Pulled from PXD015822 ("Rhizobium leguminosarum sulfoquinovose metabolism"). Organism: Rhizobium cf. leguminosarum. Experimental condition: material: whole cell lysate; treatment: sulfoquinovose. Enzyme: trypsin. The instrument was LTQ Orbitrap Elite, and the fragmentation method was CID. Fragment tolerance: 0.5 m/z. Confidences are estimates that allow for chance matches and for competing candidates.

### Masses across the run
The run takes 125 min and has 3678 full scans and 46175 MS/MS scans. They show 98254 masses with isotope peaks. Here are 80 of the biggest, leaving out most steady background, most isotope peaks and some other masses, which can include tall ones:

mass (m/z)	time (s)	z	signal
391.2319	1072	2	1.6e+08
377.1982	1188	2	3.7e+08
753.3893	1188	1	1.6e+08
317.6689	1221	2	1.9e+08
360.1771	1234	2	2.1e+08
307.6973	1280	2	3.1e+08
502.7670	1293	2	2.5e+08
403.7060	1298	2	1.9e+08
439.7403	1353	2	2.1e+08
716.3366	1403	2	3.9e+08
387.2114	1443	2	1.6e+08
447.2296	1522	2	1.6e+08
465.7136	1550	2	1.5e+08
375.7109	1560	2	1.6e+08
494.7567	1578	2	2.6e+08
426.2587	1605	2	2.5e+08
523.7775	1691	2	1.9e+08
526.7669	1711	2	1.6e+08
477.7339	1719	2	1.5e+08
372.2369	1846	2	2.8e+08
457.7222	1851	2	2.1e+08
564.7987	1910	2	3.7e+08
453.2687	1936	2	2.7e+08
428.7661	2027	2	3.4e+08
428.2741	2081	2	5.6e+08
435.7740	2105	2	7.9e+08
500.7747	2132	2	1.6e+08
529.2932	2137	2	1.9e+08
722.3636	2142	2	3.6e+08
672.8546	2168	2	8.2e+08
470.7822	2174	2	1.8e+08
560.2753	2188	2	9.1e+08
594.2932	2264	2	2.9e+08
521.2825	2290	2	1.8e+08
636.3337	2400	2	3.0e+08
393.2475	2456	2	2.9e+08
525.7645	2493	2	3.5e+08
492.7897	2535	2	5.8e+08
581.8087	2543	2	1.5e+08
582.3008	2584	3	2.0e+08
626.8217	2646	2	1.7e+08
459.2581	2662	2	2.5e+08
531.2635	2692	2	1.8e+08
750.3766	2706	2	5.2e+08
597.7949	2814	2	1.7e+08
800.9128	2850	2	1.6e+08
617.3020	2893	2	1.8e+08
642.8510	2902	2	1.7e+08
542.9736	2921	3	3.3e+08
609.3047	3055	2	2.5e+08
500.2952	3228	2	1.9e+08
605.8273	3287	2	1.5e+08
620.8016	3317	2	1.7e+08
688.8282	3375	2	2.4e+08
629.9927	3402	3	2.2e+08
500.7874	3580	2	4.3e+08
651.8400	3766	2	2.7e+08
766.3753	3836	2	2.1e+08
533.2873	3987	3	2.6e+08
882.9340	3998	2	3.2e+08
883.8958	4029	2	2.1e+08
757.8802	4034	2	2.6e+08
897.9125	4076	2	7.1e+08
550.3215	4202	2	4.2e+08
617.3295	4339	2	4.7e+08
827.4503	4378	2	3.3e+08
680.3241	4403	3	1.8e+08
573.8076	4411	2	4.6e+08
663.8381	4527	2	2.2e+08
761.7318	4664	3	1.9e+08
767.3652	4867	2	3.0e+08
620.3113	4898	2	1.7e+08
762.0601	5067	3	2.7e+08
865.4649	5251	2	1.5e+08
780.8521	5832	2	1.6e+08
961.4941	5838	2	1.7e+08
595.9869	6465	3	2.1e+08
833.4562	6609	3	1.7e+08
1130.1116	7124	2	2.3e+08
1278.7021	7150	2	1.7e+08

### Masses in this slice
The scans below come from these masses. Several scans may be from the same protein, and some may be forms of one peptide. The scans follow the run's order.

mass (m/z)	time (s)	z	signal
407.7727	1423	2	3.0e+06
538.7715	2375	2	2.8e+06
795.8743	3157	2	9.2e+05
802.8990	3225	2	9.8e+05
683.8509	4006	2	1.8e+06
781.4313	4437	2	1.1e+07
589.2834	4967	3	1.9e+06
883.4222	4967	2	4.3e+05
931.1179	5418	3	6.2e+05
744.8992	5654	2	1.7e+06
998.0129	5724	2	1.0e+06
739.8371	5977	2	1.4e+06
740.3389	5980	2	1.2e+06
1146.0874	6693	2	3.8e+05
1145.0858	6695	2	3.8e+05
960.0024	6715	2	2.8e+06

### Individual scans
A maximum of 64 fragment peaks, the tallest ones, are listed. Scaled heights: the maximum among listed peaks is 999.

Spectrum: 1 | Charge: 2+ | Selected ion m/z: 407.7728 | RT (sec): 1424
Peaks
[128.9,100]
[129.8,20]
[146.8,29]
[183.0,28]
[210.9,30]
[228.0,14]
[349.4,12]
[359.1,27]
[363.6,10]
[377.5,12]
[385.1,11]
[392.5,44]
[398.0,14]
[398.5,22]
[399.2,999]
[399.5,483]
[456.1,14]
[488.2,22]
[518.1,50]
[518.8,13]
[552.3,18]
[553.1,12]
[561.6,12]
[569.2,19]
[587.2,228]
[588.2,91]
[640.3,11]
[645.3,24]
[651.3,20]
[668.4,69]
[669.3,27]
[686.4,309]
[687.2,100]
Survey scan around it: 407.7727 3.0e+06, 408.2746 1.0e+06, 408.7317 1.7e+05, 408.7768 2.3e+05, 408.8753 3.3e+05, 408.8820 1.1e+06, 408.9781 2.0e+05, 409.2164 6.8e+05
Sequence: KVVELVK
Match confidence: 0.99
Lower-ranked matches: none
Assigned peaks: [(399.5, "precursor-NH3 2+"), (686.4, "y6"), (587.2, "y5"), (687.2, "y6 isotope"), (128.9, "y1-H2O"), (588.2, "y5 isotope"), (210.9, "b2-NH3"), (146.8, "y1"), (359.1, "y3"), (488.2, "y4"), (398.5, "precursor-H2O 2+"), (651.3, "b6-NH3")]

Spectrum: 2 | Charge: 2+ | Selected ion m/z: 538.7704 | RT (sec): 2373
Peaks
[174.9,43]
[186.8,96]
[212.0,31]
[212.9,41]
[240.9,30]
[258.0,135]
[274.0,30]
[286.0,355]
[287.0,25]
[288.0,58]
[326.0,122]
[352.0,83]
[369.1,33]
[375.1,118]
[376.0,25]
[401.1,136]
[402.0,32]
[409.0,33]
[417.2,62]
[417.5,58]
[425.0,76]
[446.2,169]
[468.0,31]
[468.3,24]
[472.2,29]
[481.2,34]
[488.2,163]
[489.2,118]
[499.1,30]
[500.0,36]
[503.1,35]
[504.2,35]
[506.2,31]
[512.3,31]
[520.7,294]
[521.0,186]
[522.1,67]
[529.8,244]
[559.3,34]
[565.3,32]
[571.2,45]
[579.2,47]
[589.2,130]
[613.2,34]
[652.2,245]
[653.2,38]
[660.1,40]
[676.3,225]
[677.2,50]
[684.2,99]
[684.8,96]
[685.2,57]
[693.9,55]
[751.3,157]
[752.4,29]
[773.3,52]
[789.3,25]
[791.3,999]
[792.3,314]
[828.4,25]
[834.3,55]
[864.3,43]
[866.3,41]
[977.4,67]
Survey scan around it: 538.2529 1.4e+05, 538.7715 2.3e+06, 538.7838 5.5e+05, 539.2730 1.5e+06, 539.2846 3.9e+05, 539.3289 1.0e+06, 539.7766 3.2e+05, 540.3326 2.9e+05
Sequence: VWDSTAELR
Match confidence: 0.99
Lower-ranked matches: none
Assigned peaks: [(791.3, "y7"), (286.0, "b2"), (792.3, "y7 isotope"), (529.8, "precursor-H2O 2+"), (676.3, "y6"), (488.2, "y4"), (401.1, "b3"), (258.0, "a2"), (589.2, "b5 or y5"), (977.4, "y8"), (417.2, "y3"), (288.0, "y2"), (773.3, "y7-H2O"), (677.2, "y6 isotope"), (174.9, "y1"), (660.1, "b6"), (402.0, "b3 isotope"), (789.3, "b7")]

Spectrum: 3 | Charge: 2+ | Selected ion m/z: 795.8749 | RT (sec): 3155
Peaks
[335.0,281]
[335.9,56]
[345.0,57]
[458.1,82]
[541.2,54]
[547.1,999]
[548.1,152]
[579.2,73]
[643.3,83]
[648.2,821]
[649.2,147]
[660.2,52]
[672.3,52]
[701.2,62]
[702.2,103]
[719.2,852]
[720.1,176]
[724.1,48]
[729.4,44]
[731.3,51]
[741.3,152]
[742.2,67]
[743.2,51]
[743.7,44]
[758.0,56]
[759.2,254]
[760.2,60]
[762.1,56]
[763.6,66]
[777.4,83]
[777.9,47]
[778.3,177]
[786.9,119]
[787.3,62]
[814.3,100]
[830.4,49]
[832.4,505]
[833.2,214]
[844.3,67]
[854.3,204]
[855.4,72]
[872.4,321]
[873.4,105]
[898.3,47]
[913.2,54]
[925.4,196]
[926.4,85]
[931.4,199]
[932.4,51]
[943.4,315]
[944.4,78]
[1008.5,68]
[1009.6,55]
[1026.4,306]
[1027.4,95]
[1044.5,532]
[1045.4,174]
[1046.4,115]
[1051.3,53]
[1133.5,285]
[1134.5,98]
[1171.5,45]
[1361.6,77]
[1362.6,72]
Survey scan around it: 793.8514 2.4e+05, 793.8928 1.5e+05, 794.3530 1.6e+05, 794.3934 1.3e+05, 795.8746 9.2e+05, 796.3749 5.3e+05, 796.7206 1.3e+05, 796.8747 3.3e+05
Sequence: TQDISDVIATPDC[Carbamidomethyl]R
Match confidence: 0.99
Lower-ranked matches: none
Assigned peaks: [(547.1, "y4"), (719.2, "y6"), (648.2, "y5"), (1044.5, "b10"), (832.4, "y7"), (872.4, "b8"), (943.4, "b9"), (1026.4, "b10-H2O"), (1133.5, "y10"), (335.0, "y2"), (759.2, "b7"), (833.2, "y7 isotope"), (854.3, "b8-H2O"), (931.4, "y8"), (925.4, "b9-H2O"), (720.1, "y6 isotope"), (1045.4, "b10 isotope"), (548.1, "y4 isotope"), (741.3, "b7-H2O"), (649.2, "y5 isotope"), (786.9, "precursor-H2O 2+"), (1046.4, "y9"), (873.4, "b8 isotope"), (702.2, "y6-NH3"), (814.3, "y7-H2O"), (1134.5, "y10 isotope"), (643.3, "b6-NH3"), (458.1, "b4"), (944.4, "b9 isotope"), (1361.6, "y12"), (1362.6, "y12 isotope"), (844.3, "a8"), (701.2, "y6-H2O"), (760.2, "b7 isotope"), (345.0, "b3"), (660.2, "b6"), (672.3, "y12-H2O 2+"), (731.3, "a7"), (932.4, "y8 isotope")]

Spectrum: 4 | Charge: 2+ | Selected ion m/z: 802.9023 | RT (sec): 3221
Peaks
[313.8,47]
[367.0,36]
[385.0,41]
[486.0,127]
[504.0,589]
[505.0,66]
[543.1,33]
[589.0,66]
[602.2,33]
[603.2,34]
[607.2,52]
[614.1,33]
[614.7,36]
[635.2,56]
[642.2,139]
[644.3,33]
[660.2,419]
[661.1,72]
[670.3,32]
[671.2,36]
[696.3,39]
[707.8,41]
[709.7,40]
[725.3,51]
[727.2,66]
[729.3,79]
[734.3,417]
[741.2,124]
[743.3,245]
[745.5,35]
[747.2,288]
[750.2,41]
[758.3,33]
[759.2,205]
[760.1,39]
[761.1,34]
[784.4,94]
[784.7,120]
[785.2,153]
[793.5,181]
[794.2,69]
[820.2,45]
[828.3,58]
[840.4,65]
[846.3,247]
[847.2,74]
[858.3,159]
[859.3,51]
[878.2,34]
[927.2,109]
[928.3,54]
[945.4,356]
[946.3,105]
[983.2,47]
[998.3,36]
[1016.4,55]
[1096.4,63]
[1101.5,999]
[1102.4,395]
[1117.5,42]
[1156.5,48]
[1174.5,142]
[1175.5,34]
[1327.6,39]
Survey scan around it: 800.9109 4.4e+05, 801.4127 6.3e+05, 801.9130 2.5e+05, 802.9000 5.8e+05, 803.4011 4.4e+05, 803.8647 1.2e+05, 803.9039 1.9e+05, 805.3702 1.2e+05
Sequence: DAMIGTAVVSRPESAT
Match confidence: 0.99
Lower-ranked matches: none
Assigned peaks: [(1101.5, "b11"), (504.0, "y5"), (660.2, "y6 or b7"), (734.3, "b15-H2O 2+"), (1102.4, "b11 isotope"), (945.4, "y9"), (747.2, "y7"), (846.3, "y8"), (743.3, "b15 2+"), (759.2, "b8"), (858.3, "b9"), (1174.5, "y12"), (642.2, "b7-H2O or y6-H2O"), (486.0, "y5-H2O"), (741.2, "b8-H2O"), (927.2, "b10-H2O or y9-H2O"), (946.3, "y9 isotope"), (729.3, "y7-H2O"), (847.2, "y8 isotope"), (589.0, "b6"), (505.0, "y5 isotope"), (840.4, "b9-H2O"), (828.3, "y8-H2O"), (1016.4, "y10"), (859.3, "b9 isotope"), (1156.5, "y12-H2O"), (1117.5, "y11"), (1327.6, "b13"), (760.1, "b8 isotope"), (998.3, "y10-H2O"), (745.5, "y15 2+"), (1175.5, "y12 isotope"), (644.3, "y13 2+")]

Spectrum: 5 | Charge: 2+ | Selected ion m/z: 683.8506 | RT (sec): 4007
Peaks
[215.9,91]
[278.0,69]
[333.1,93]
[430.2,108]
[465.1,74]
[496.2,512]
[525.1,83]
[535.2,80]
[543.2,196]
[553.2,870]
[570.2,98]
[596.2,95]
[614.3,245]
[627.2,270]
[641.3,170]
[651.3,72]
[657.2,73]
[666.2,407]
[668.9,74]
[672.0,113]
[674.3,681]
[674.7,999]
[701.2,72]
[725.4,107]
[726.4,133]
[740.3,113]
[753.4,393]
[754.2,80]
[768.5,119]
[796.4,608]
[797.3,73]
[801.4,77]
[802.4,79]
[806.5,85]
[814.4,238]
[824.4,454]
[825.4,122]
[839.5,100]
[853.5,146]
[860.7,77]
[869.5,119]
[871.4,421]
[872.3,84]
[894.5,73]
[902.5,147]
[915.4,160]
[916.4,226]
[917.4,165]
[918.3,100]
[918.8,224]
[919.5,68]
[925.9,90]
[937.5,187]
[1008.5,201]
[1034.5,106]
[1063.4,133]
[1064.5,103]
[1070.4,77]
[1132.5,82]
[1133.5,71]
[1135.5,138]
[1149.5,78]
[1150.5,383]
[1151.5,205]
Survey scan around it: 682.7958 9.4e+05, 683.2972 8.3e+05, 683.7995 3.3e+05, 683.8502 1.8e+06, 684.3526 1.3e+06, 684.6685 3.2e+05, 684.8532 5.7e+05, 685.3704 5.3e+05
Sequence: DATAAIASLGYTGR
Match confidence: 0.99
Lower-ranked matches: none
Assigned peaks: [(674.7, "precursor-H2O 2+"), (553.2, "y5"), (796.4, "b9-H2O"), (496.2, "y4"), (824.4, "y8"), (871.4, "b10"), (666.2, "y6"), (753.4, "y7"), (614.3, "b7"), (814.4, "b9"), (1008.5, "y10"), (543.2, "b6"), (937.5, "y9"), (853.5, "b10-H2O"), (1135.5, "b12"), (825.4, "y8 isotope"), (430.2, "b5"), (1034.5, "b11"), (596.2, "b7-H2O"), (333.1, "y3"), (872.3, "b10 isotope"), (525.1, "b6-H2O"), (535.2, "y5-H2O"), (754.2, "y7 isotope"), (797.3, "b9-H2O isotope"), (701.2, "b8")]

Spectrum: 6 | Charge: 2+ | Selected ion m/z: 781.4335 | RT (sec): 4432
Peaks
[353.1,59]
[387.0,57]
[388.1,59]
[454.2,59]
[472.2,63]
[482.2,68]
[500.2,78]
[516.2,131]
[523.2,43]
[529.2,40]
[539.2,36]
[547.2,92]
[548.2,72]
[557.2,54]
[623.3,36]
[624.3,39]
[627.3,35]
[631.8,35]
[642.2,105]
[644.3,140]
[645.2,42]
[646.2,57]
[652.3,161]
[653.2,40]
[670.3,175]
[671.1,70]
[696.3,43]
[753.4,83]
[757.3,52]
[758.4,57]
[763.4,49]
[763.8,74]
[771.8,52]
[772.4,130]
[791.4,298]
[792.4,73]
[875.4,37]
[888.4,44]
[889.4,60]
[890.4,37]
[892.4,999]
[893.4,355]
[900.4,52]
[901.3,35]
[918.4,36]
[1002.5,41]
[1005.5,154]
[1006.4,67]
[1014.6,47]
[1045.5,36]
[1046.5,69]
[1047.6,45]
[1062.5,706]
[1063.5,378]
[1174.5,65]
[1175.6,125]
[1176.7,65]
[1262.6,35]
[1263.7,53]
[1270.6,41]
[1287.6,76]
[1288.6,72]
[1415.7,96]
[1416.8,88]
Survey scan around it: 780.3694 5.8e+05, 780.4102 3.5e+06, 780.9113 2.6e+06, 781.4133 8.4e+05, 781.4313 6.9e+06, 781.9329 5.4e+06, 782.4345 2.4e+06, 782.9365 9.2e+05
Sequence: LGESLGITFQQIQK
Match confidence: 0.99
Lower-ranked matches: none
Assigned peaks: [(892.4, "y7"), (1062.5, "y9"), (1063.5, "y9 isotope"), (893.4, "y7 isotope"), (791.4, "y6"), (670.3, "b7"), (652.3, "b7-H2O"), (1005.5, "y8"), (644.3, "y5"), (516.2, "y4"), (772.4, "precursor-H2O 2+"), (1175.6, "y10"), (642.2, "a7"), (1415.7, "b13"), (1416.8, "b13 isotope"), (753.4, "b8-H2O"), (500.2, "b5"), (1287.6, "b12"), (792.4, "y6 isotope"), (1288.6, "b12 isotope"), (1046.5, "b10"), (482.2, "b5-H2O"), (1006.4, "y8 isotope"), (1176.7, "y10 isotope"), (1174.5, "b11"), (472.2, "a5"), (388.1, "y3"), (387.0, "b4"), (557.2, "b6"), (900.4, "b9-H2O"), (1047.6, "b10 isotope"), (696.3, "y12 2+"), (645.2, "y5 isotope"), (1270.6, "b12-NH3"), (653.2, "b7-H2O isotope"), (529.2, "a6"), (875.4, "y7-NH3"), (918.4, "b9"), (539.2, "b6-H2O"), (1045.5, "y9-NH3"), (631.8, "y11 2+"), (627.3, "y5-NH3"), (1262.6, "y11"), (901.3, "b9-H2O isotope")]

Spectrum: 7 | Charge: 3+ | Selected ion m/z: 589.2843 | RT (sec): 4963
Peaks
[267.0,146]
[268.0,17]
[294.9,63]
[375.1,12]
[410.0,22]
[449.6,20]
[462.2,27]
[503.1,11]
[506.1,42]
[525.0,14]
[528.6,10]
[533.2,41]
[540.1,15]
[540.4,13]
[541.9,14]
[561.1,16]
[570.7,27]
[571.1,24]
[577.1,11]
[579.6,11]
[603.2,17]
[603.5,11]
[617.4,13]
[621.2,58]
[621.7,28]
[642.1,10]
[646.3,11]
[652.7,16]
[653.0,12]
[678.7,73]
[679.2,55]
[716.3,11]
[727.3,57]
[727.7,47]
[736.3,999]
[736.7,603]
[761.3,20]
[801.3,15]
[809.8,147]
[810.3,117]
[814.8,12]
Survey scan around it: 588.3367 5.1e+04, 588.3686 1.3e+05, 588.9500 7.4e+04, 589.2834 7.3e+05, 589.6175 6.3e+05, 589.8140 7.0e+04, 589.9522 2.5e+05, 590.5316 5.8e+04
Sequence: FFDDTELHDLASSIR
Match confidence: 0.99
Lower-ranked matches: none
Assigned peaks: [(736.3, "y13 2+"), (809.8, "y14 2+"), (267.0, "a2 or y5 2+"), (678.7, "y12 2+"), (294.9, "b2"), (621.2, "y11 2+"), (506.1, "y9 2+"), (533.2, "y5"), (462.2, "y4"), (570.7, "y10 2+"), (410.0, "b3"), (449.6, "y8 2+")]

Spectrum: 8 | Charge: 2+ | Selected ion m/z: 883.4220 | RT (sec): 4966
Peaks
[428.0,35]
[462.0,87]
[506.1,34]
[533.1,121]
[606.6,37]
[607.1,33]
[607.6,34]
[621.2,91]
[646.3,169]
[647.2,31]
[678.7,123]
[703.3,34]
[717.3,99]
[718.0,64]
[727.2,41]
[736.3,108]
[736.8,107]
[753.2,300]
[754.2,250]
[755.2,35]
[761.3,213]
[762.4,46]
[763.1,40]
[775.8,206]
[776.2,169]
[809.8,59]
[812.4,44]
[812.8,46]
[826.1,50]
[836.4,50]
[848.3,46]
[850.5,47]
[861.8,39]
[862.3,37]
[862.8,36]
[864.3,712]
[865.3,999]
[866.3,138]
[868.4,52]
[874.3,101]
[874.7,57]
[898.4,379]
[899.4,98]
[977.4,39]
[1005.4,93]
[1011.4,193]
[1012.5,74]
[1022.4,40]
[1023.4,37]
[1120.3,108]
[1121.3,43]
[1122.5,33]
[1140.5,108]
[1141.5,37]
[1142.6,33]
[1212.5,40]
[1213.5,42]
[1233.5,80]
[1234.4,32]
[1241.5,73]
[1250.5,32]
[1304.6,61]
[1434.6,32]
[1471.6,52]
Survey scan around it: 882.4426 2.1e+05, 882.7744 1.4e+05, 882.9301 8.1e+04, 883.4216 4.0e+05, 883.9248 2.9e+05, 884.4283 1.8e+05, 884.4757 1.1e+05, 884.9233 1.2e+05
The same neutral mass as scan 7, in a different charge state and at about the same time. The peaks in common include that scan's y4, y5, y11 2+, y12 2+, y13 2+ and y14 2+.
Sequence: FFDDTELHDLASSIR
Match confidence: 0.99
Lower-ranked matches: none
Assigned peaks: [(898.4, "y8"), (761.3, "y7"), (1011.4, "y9"), (646.3, "y6"), (678.7, "y12 2+"), (533.1, "y5"), (1140.5, "y10"), (1120.3, "b9"), (736.3, "y13 2+"), (874.3, "precursor-H2O 2+"), (899.4, "y8 isotope"), (1005.4, "b8"), (621.2, "y11 2+"), (462.0, "y4"), (1233.5, "b10"), (1012.5, "y9 isotope"), (1241.5, "y11"), (1304.6, "b11"), (809.8, "y14 2+"), (868.4, "b7"), (1471.6, "y13"), (762.4, "y7 isotope"), (1121.3, "b9 isotope"), (727.2, "a6"), (977.4, "a8"), (1141.5, "y10 isotope"), (755.2, "b6"), (1234.4, "b10 isotope"), (647.2, "y6 isotope")]

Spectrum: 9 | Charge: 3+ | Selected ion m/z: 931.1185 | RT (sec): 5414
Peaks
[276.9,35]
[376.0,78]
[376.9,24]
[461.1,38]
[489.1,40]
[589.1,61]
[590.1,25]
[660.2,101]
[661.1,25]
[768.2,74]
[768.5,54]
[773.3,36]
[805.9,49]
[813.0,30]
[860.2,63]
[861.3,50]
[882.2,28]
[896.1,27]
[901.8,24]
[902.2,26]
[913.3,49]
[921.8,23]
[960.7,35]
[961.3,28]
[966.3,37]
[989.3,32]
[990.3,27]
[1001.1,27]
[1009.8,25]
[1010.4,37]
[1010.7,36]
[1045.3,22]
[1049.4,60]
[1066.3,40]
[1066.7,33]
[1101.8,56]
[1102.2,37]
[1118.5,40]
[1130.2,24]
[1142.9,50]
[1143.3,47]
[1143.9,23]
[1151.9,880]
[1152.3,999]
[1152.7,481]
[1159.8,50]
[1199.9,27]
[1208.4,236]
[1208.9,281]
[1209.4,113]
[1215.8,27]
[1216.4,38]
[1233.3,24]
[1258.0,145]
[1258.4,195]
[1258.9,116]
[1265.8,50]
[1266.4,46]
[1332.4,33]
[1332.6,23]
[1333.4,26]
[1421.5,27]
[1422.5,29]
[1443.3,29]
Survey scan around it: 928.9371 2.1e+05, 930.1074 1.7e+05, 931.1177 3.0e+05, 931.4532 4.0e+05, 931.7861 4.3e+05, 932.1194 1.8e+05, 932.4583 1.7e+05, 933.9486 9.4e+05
Sequence: YLVIPERPEGTDGMDEESLADLVSR
Match confidence: 0.99
Lower-ranked matches: none
Assigned peaks: [(1152.3, "y21 2+"), (1208.9, "y22 2+"), (1258.4, "y23 2+"), (660.2, "y6"), (376.0, "b3"), (860.2, "y8"), (589.1, "y5"), (1101.8, "b20 2+"), (1066.3, "b19 2+"), (489.1, "b4"), (1118.5, "y10"), (966.3, "b17 2+"), (773.3, "y7"), (276.9, "b2"), (960.7, "y18 2+"), (989.3, "y9"), (1422.5, "y13 isotope"), (1421.5, "y13"), (590.1, "y5 isotope"), (1009.8, "b18 2+"), (661.1, "y6 isotope"), (901.8, "b16 2+"), (376.9, "b3 isotope")]

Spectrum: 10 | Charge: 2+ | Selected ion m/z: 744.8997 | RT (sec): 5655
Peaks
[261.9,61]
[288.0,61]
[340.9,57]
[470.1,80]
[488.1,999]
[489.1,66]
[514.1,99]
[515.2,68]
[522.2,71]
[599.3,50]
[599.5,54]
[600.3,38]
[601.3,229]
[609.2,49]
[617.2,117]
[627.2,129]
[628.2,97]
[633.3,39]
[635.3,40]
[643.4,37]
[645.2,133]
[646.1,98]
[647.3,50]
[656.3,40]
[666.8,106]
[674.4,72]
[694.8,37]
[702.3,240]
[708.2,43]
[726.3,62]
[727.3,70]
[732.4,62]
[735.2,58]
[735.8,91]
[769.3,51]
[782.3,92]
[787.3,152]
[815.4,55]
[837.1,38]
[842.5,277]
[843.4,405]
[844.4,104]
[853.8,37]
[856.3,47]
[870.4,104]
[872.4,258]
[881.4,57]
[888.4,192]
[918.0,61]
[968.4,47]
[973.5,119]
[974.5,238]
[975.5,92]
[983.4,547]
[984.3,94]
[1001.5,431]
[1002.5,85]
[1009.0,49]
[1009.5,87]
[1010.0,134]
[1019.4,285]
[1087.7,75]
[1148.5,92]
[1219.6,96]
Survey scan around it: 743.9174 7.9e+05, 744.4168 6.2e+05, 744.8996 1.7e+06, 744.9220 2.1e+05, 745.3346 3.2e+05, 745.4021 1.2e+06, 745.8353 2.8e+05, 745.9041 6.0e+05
Sequence: GVLAEFGLTLPEDK
Match confidence: 0.99
Lower-ranked matches: none
Assigned peaks: [(488.1, "y4"), (983.4, "b10-H2O"), (1001.5, "b10"), (1019.4, "y9"), (872.4, "y8"), (702.3, "y6"), (601.3, "y5"), (888.4, "b9"), (787.3, "b8"), (973.5, "a10"), (617.2, "b6"), (666.8, "y12 2+"), (870.4, "b9-H2O"), (1219.6, "y11"), (984.3, "b10-H2O isotope"), (1148.5, "y10"), (735.8, "precursor-H2O 2+"), (1002.5, "b10 isotope"), (674.4, "b7"), (489.1, "y4 isotope"), (261.9, "y2"), (815.4, "y7"), (769.3, "b8-H2O"), (599.3, "b6-H2O"), (656.3, "b7-H2O")]

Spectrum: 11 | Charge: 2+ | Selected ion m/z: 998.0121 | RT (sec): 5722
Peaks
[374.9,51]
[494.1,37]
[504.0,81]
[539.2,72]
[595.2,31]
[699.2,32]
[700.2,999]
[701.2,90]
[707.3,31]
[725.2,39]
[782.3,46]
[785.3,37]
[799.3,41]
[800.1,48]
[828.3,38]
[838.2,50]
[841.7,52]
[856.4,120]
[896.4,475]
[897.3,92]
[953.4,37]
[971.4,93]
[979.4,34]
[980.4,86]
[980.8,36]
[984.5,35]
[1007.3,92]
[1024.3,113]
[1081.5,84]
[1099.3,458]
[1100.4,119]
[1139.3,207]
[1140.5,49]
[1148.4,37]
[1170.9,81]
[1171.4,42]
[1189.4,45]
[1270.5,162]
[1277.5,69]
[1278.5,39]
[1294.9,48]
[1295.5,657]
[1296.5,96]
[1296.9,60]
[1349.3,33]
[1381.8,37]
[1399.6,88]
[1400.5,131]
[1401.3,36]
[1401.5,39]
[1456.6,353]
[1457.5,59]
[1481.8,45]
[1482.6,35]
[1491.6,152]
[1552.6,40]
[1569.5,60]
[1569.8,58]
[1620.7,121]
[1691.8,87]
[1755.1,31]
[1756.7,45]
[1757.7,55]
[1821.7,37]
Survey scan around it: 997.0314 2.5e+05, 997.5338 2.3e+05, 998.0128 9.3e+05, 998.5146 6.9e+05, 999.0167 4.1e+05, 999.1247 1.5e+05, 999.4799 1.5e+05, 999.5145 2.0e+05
Sequence: GLAALIGEMDQPVPVEAER
Match confidence: 0.99
Lower-ranked matches: none
Assigned peaks: [(700.2, "y6"), (1295.5, "b13"), (896.4, "y8"), (1099.3, "b11"), (1456.6, "y13"), (1139.3, "y10"), (1270.5, "y11"), (1491.6, "b15"), (1620.7, "b16"), (856.4, "b9"), (1100.4, "b11 isotope"), (1024.3, "y9"), (1296.5, "b13 isotope"), (971.4, "b10"), (897.3, "y8 isotope"), (1007.3, "y9-NH3"), (701.2, "y6 isotope"), (1399.6, "y12"), (1691.8, "b17"), (1081.5, "b11-H2O"), (504.0, "y4"), (539.2, "b6"), (1277.5, "b13-H2O"), (1457.5, "y13 isotope"), (1569.8, "y14"), (841.7, "y15 2+"), (374.9, "y3"), (1140.5, "y10 isotope"), (782.3, "y7-NH3"), (799.3, "y7"), (1552.6, "y14-NH3"), (725.2, "b8"), (828.3, "a9"), (785.3, "y14 2+"), (953.4, "b10-H2O"), (707.3, "b8-H2O")]

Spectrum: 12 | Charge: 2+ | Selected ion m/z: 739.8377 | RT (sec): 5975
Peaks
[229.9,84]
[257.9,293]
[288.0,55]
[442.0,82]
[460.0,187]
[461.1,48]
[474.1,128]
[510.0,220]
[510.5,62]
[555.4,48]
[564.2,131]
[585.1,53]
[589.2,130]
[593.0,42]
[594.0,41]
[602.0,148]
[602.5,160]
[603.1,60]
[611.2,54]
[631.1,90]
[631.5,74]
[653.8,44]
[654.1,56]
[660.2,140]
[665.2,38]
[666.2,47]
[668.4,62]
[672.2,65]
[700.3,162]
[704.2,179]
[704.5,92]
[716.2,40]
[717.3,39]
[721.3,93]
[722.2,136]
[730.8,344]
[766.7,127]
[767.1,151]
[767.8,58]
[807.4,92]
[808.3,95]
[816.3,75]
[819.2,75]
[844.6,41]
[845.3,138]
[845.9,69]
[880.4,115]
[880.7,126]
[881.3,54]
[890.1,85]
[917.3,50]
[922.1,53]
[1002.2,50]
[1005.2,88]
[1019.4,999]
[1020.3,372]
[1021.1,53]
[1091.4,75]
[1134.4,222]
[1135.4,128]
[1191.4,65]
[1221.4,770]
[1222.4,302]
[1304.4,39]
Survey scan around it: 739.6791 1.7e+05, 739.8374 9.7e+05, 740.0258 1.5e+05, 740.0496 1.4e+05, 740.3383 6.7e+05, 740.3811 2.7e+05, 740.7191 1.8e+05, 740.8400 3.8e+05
Sequence: AWSDPDFADWLR
Match confidence: 0.99
Lower-ranked matches: none
Assigned peaks: [(1019.4, "y8"), (1221.4, "y10"), (1020.3, "y8 isotope"), (730.8, "precursor-H2O 2+"), (1222.4, "y10 isotope"), (257.9, "b2"), (1134.4, "y9"), (510.0, "y8 2+"), (460.0, "b4"), (704.2, "y11 2+"), (660.2, "y5"), (589.2, "y4"), (1135.4, "y9 isotope"), (474.1, "y3"), (807.4, "y6"), (1005.2, "b9"), (890.1, "b8"), (229.9, "a2"), (442.0, "b4-H2O"), (819.2, "b7"), (672.2, "b6"), (1191.4, "b10"), (654.1, "b6-H2O"), (288.0, "y2"), (611.2, "y10 2+"), (461.1, "b4 isotope"), (1304.4, "b11")]

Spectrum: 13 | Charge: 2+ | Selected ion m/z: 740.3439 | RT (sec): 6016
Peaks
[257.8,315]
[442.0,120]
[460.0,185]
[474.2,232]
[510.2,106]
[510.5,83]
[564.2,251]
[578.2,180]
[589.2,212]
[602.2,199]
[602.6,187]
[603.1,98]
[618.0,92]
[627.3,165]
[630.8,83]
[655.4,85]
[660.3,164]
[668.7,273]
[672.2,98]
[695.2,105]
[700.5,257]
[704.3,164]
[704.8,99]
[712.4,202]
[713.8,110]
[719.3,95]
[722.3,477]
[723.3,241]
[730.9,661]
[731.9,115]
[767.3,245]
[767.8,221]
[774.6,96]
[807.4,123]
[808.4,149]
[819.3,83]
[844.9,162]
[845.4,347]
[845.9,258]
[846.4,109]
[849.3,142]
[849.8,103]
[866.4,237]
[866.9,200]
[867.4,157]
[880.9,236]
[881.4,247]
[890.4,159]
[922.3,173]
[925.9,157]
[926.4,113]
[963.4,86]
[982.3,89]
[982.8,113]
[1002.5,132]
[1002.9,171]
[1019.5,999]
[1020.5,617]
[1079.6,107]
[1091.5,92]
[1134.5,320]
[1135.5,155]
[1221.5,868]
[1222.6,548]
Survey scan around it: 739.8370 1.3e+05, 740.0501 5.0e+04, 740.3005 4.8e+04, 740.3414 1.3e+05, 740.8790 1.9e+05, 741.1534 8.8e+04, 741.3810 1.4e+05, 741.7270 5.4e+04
Sequence: AWSDPDFADWLR with an M+1 precursor
Match confidence: 0.90
Lower-ranked matches: none
Assigned peaks: [(1019.5, "y8"), (1221.5, "y10"), (730.9, "precursor-H2O 2+"), (1020.5, "y8 isotope"), (1222.6, "y10 isotope"), (1134.5, "y9"), (257.8, "b2"), (474.2, "y3"), (589.2, "y4"), (460.0, "b4"), (922.3, "y7"), (704.3, "y11 2+"), (660.3, "y5"), (890.4, "b8"), (1135.5, "y9 isotope"), (807.4, "y6"), (442.0, "b4-H2O"), (510.2, "y8 2+"), (672.2, "b6"), (819.3, "b7")]

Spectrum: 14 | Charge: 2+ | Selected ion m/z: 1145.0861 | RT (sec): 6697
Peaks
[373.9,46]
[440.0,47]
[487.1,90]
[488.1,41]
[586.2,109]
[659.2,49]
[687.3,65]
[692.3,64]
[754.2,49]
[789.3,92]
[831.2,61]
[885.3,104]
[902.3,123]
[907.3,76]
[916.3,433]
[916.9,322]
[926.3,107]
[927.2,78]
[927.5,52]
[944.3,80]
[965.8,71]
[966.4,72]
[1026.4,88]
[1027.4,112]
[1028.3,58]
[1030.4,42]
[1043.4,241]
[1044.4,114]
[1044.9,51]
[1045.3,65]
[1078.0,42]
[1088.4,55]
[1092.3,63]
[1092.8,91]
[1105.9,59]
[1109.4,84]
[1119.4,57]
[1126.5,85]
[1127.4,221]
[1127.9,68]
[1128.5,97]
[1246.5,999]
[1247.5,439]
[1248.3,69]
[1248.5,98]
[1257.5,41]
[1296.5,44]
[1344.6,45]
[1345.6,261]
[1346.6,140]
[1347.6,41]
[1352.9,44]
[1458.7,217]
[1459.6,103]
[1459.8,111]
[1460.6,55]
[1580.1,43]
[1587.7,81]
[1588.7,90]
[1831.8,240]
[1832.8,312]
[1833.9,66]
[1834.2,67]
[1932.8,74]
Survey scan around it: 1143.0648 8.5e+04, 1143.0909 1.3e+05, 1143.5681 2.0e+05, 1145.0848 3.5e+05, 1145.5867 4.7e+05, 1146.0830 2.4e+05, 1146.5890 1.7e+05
Sequence: ENDVPFELVTPENIATYLPK
Match confidence: 0.90
Lower-ranked matches: none
Assigned peaks: [(1246.5, "y11"), (1247.5, "y11 isotope"), (916.9, "y16 2+"), (1832.8, "y16 isotope"), (1345.6, "y12"), (1043.4, "b9"), (1831.8, "y16"), (1127.4, "b10-NH3"), (1458.7, "y13"), (1346.6, "y12 isotope"), (902.3, "y8-NH3"), (1044.4, "b9 isotope"), (926.3, "b8-H2O"), (1459.6, "y13 isotope"), (1588.7, "y14 isotope"), (1026.4, "b9-NH3"), (1126.5, "b10-H2O"), (1587.7, "y14"), (944.3, "b8"), (1932.8, "b17"), (966.4, "y17 2+"), (692.3, "y6"), (831.2, "b7"), (440.0, "b4-H2O"), (1030.4, "y9-H2O")]

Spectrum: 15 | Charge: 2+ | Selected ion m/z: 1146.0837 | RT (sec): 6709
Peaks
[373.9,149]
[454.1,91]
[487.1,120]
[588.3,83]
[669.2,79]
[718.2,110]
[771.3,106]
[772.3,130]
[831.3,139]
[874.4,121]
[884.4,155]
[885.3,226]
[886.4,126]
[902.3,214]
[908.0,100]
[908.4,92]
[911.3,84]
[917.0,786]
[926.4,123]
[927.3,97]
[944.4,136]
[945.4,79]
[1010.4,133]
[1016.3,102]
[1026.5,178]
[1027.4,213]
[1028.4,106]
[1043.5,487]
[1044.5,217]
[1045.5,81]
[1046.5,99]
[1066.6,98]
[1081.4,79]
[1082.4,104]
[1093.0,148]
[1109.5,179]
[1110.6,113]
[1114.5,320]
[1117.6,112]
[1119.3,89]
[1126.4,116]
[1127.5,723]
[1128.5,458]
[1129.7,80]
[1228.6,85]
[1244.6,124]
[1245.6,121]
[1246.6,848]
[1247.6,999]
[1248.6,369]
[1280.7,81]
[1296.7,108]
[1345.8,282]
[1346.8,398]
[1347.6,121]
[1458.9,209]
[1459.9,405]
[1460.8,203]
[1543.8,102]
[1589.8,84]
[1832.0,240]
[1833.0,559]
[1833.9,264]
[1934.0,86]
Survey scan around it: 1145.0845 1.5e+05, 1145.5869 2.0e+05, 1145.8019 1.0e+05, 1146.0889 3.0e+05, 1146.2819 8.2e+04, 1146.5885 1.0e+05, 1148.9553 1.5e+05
Sequence: ENDVPFELVTPEN[Deamidated]IATYLPK with an M+1 precursor
Match confidence: 0.85
Lower-ranked matches: none
Assigned peaks: [(1247.6, "y11"), (917.0, "y16 2+"), (1127.5, "b10-NH3"), (1833.0, "y16"), (1043.5, "b9"), (1128.5, "b10-NH3 isotope"), (1459.9, "y13"), (1346.8, "y12"), (1248.6, "y11 isotope"), (1833.9, "y16 isotope"), (1044.5, "b9 isotope"), (1460.8, "y13 isotope"), (1026.5, "b9-NH3"), (831.3, "b7"), (944.4, "b8"), (926.4, "b8-H2O"), (1347.6, "y12 isotope"), (908.0, "y16-H2O 2+"), (1934.0, "b17"), (945.4, "b8 isotope"), (1081.4, "y19 2+")]

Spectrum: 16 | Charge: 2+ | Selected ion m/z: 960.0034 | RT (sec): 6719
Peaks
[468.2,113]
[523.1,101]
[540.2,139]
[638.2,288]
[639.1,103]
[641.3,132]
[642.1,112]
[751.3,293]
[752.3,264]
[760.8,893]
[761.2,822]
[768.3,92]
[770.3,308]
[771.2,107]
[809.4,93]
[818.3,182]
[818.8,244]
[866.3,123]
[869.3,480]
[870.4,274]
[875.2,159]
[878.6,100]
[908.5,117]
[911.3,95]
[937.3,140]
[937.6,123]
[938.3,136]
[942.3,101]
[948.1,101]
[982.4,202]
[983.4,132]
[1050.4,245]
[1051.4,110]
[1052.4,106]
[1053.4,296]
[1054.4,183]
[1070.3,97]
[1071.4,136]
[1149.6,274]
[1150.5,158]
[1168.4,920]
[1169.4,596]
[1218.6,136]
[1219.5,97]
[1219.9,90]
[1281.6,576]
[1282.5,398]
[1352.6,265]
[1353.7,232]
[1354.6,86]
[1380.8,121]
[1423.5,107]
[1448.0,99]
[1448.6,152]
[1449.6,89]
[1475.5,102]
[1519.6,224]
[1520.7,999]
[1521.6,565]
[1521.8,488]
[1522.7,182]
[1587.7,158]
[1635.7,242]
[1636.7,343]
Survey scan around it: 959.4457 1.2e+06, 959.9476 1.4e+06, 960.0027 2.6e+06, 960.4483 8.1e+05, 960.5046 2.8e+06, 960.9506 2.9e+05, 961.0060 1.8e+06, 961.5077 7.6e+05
Sequence: GLIDPAAIDAIVETYETK
Match confidence: 0.99
Lower-ranked matches: none
Assigned peaks: [(1520.7, "y14"), (1168.4, "y10"), (760.8, "y14 2+"), (1169.4, "y10 isotope"), (1281.6, "y11"), (1521.6, "y14 isotope"), (869.3, "y7"), (1282.5, "y11 isotope"), (770.3, "y6"), (1053.4, "y9"), (751.3, "b8"), (638.2, "b7"), (1149.6, "b12"), (870.4, "y7 isotope"), (1352.6, "y12"), (1050.4, "b11"), (1635.7, "y15"), (1353.7, "y12 isotope"), (982.4, "y8"), (1054.4, "y9 isotope"), (818.3, "y15 2+"), (1150.5, "b12 isotope"), (937.3, "b10"), (540.2, "y4"), (641.3, "y5"), (983.4, "y8 isotope"), (866.3, "b9"), (468.2, "a5"), (1051.4, "b11 isotope"), (771.2, "y6 isotope"), (1423.5, "y13"), (639.1, "b7 isotope"), (523.1, "y4-NH3")]

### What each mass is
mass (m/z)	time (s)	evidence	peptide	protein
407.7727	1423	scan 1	KVVELVK	Transcriptional regulator with XRE-family HTH domain (A0A7W9ZU11)
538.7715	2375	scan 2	VWDSTAELR	nthA
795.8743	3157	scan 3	TQDISDVIATPDC[Carbamidomethyl]R	Substrate-binding domain-containing protein (A0A7Y2R0S8)
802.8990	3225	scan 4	DAMIGTAVVSRPESAT	nthA
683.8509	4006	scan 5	DATAAIASLGYTGR	a variant or close relative of nthA
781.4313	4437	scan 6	LGESLGITFQQIQK	Transcriptional regulator with XRE-family HTH domain (A0A7W9ZU11)
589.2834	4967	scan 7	FFDDTELHDLASSIR	ParB/RepB/Spo0J family partition protein (A0A7Y2R202)
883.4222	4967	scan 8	FFDDTELHDLASSIR	ParB/RepB/Spo0J family partition protein (A0A7Y2R202)
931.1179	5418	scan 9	YLVIPERPEGTDGMDEESLADLVSR	nthA
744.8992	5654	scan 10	GVLAEFGLTLPEDK	nthA
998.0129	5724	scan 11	GLAALIGEMDQPVPVEAER	a variant or close relative of ParB/RepB/Spo0J family partition protein (A0A7Y2R202)
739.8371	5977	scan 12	AWSDPDFADWLR	nthA
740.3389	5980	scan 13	AWSDPDFADWLR with an M+1 precursor	nthA
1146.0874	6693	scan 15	ENDVPFELVTPEN[Deamidated]IATYLPK with an M+1 precursor	Substrate-binding domain-containing protein (A0A7Y2R0S8)
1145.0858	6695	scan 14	ENDVPFELVTPENIATYLPK	Substrate-binding domain-containing protein (A0A7Y2R0S8)
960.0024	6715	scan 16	GLIDPAAIDAIVETYETK	a variant or close relative of nthA

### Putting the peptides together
- Scans 1 and 6: 2 peptides of Transcriptional regulator with XRE-family HTH domain (GGE66_002587, A0A7W9ZU11, Rhizobium leguminosarum). These scans cover residues 33-46 and 124-130 of its 139 residues.
- Scans 2, 4, 5, 9, 10, 12, 13 and 16: 7 peptides of nitrile hydratase (nthA, A0A7Y2R654, Rhizobium laguerreae) or of its close relatives.
- Scans 3, 14 and 15: 2 peptides of Substrate-binding domain-containing protein (HLI17_02635, A0A7Y2R0S8, Rhizobium laguerreae). These scans cover residues 165-178 and 288-307 of its 309 residues.
- Scans 7, 8 and 11: 2 peptides of ParB/RepB/Spo0J family partition protein (HLI17_05205, A0A7Y2R202, Rhizobium laguerreae) or of its close relatives.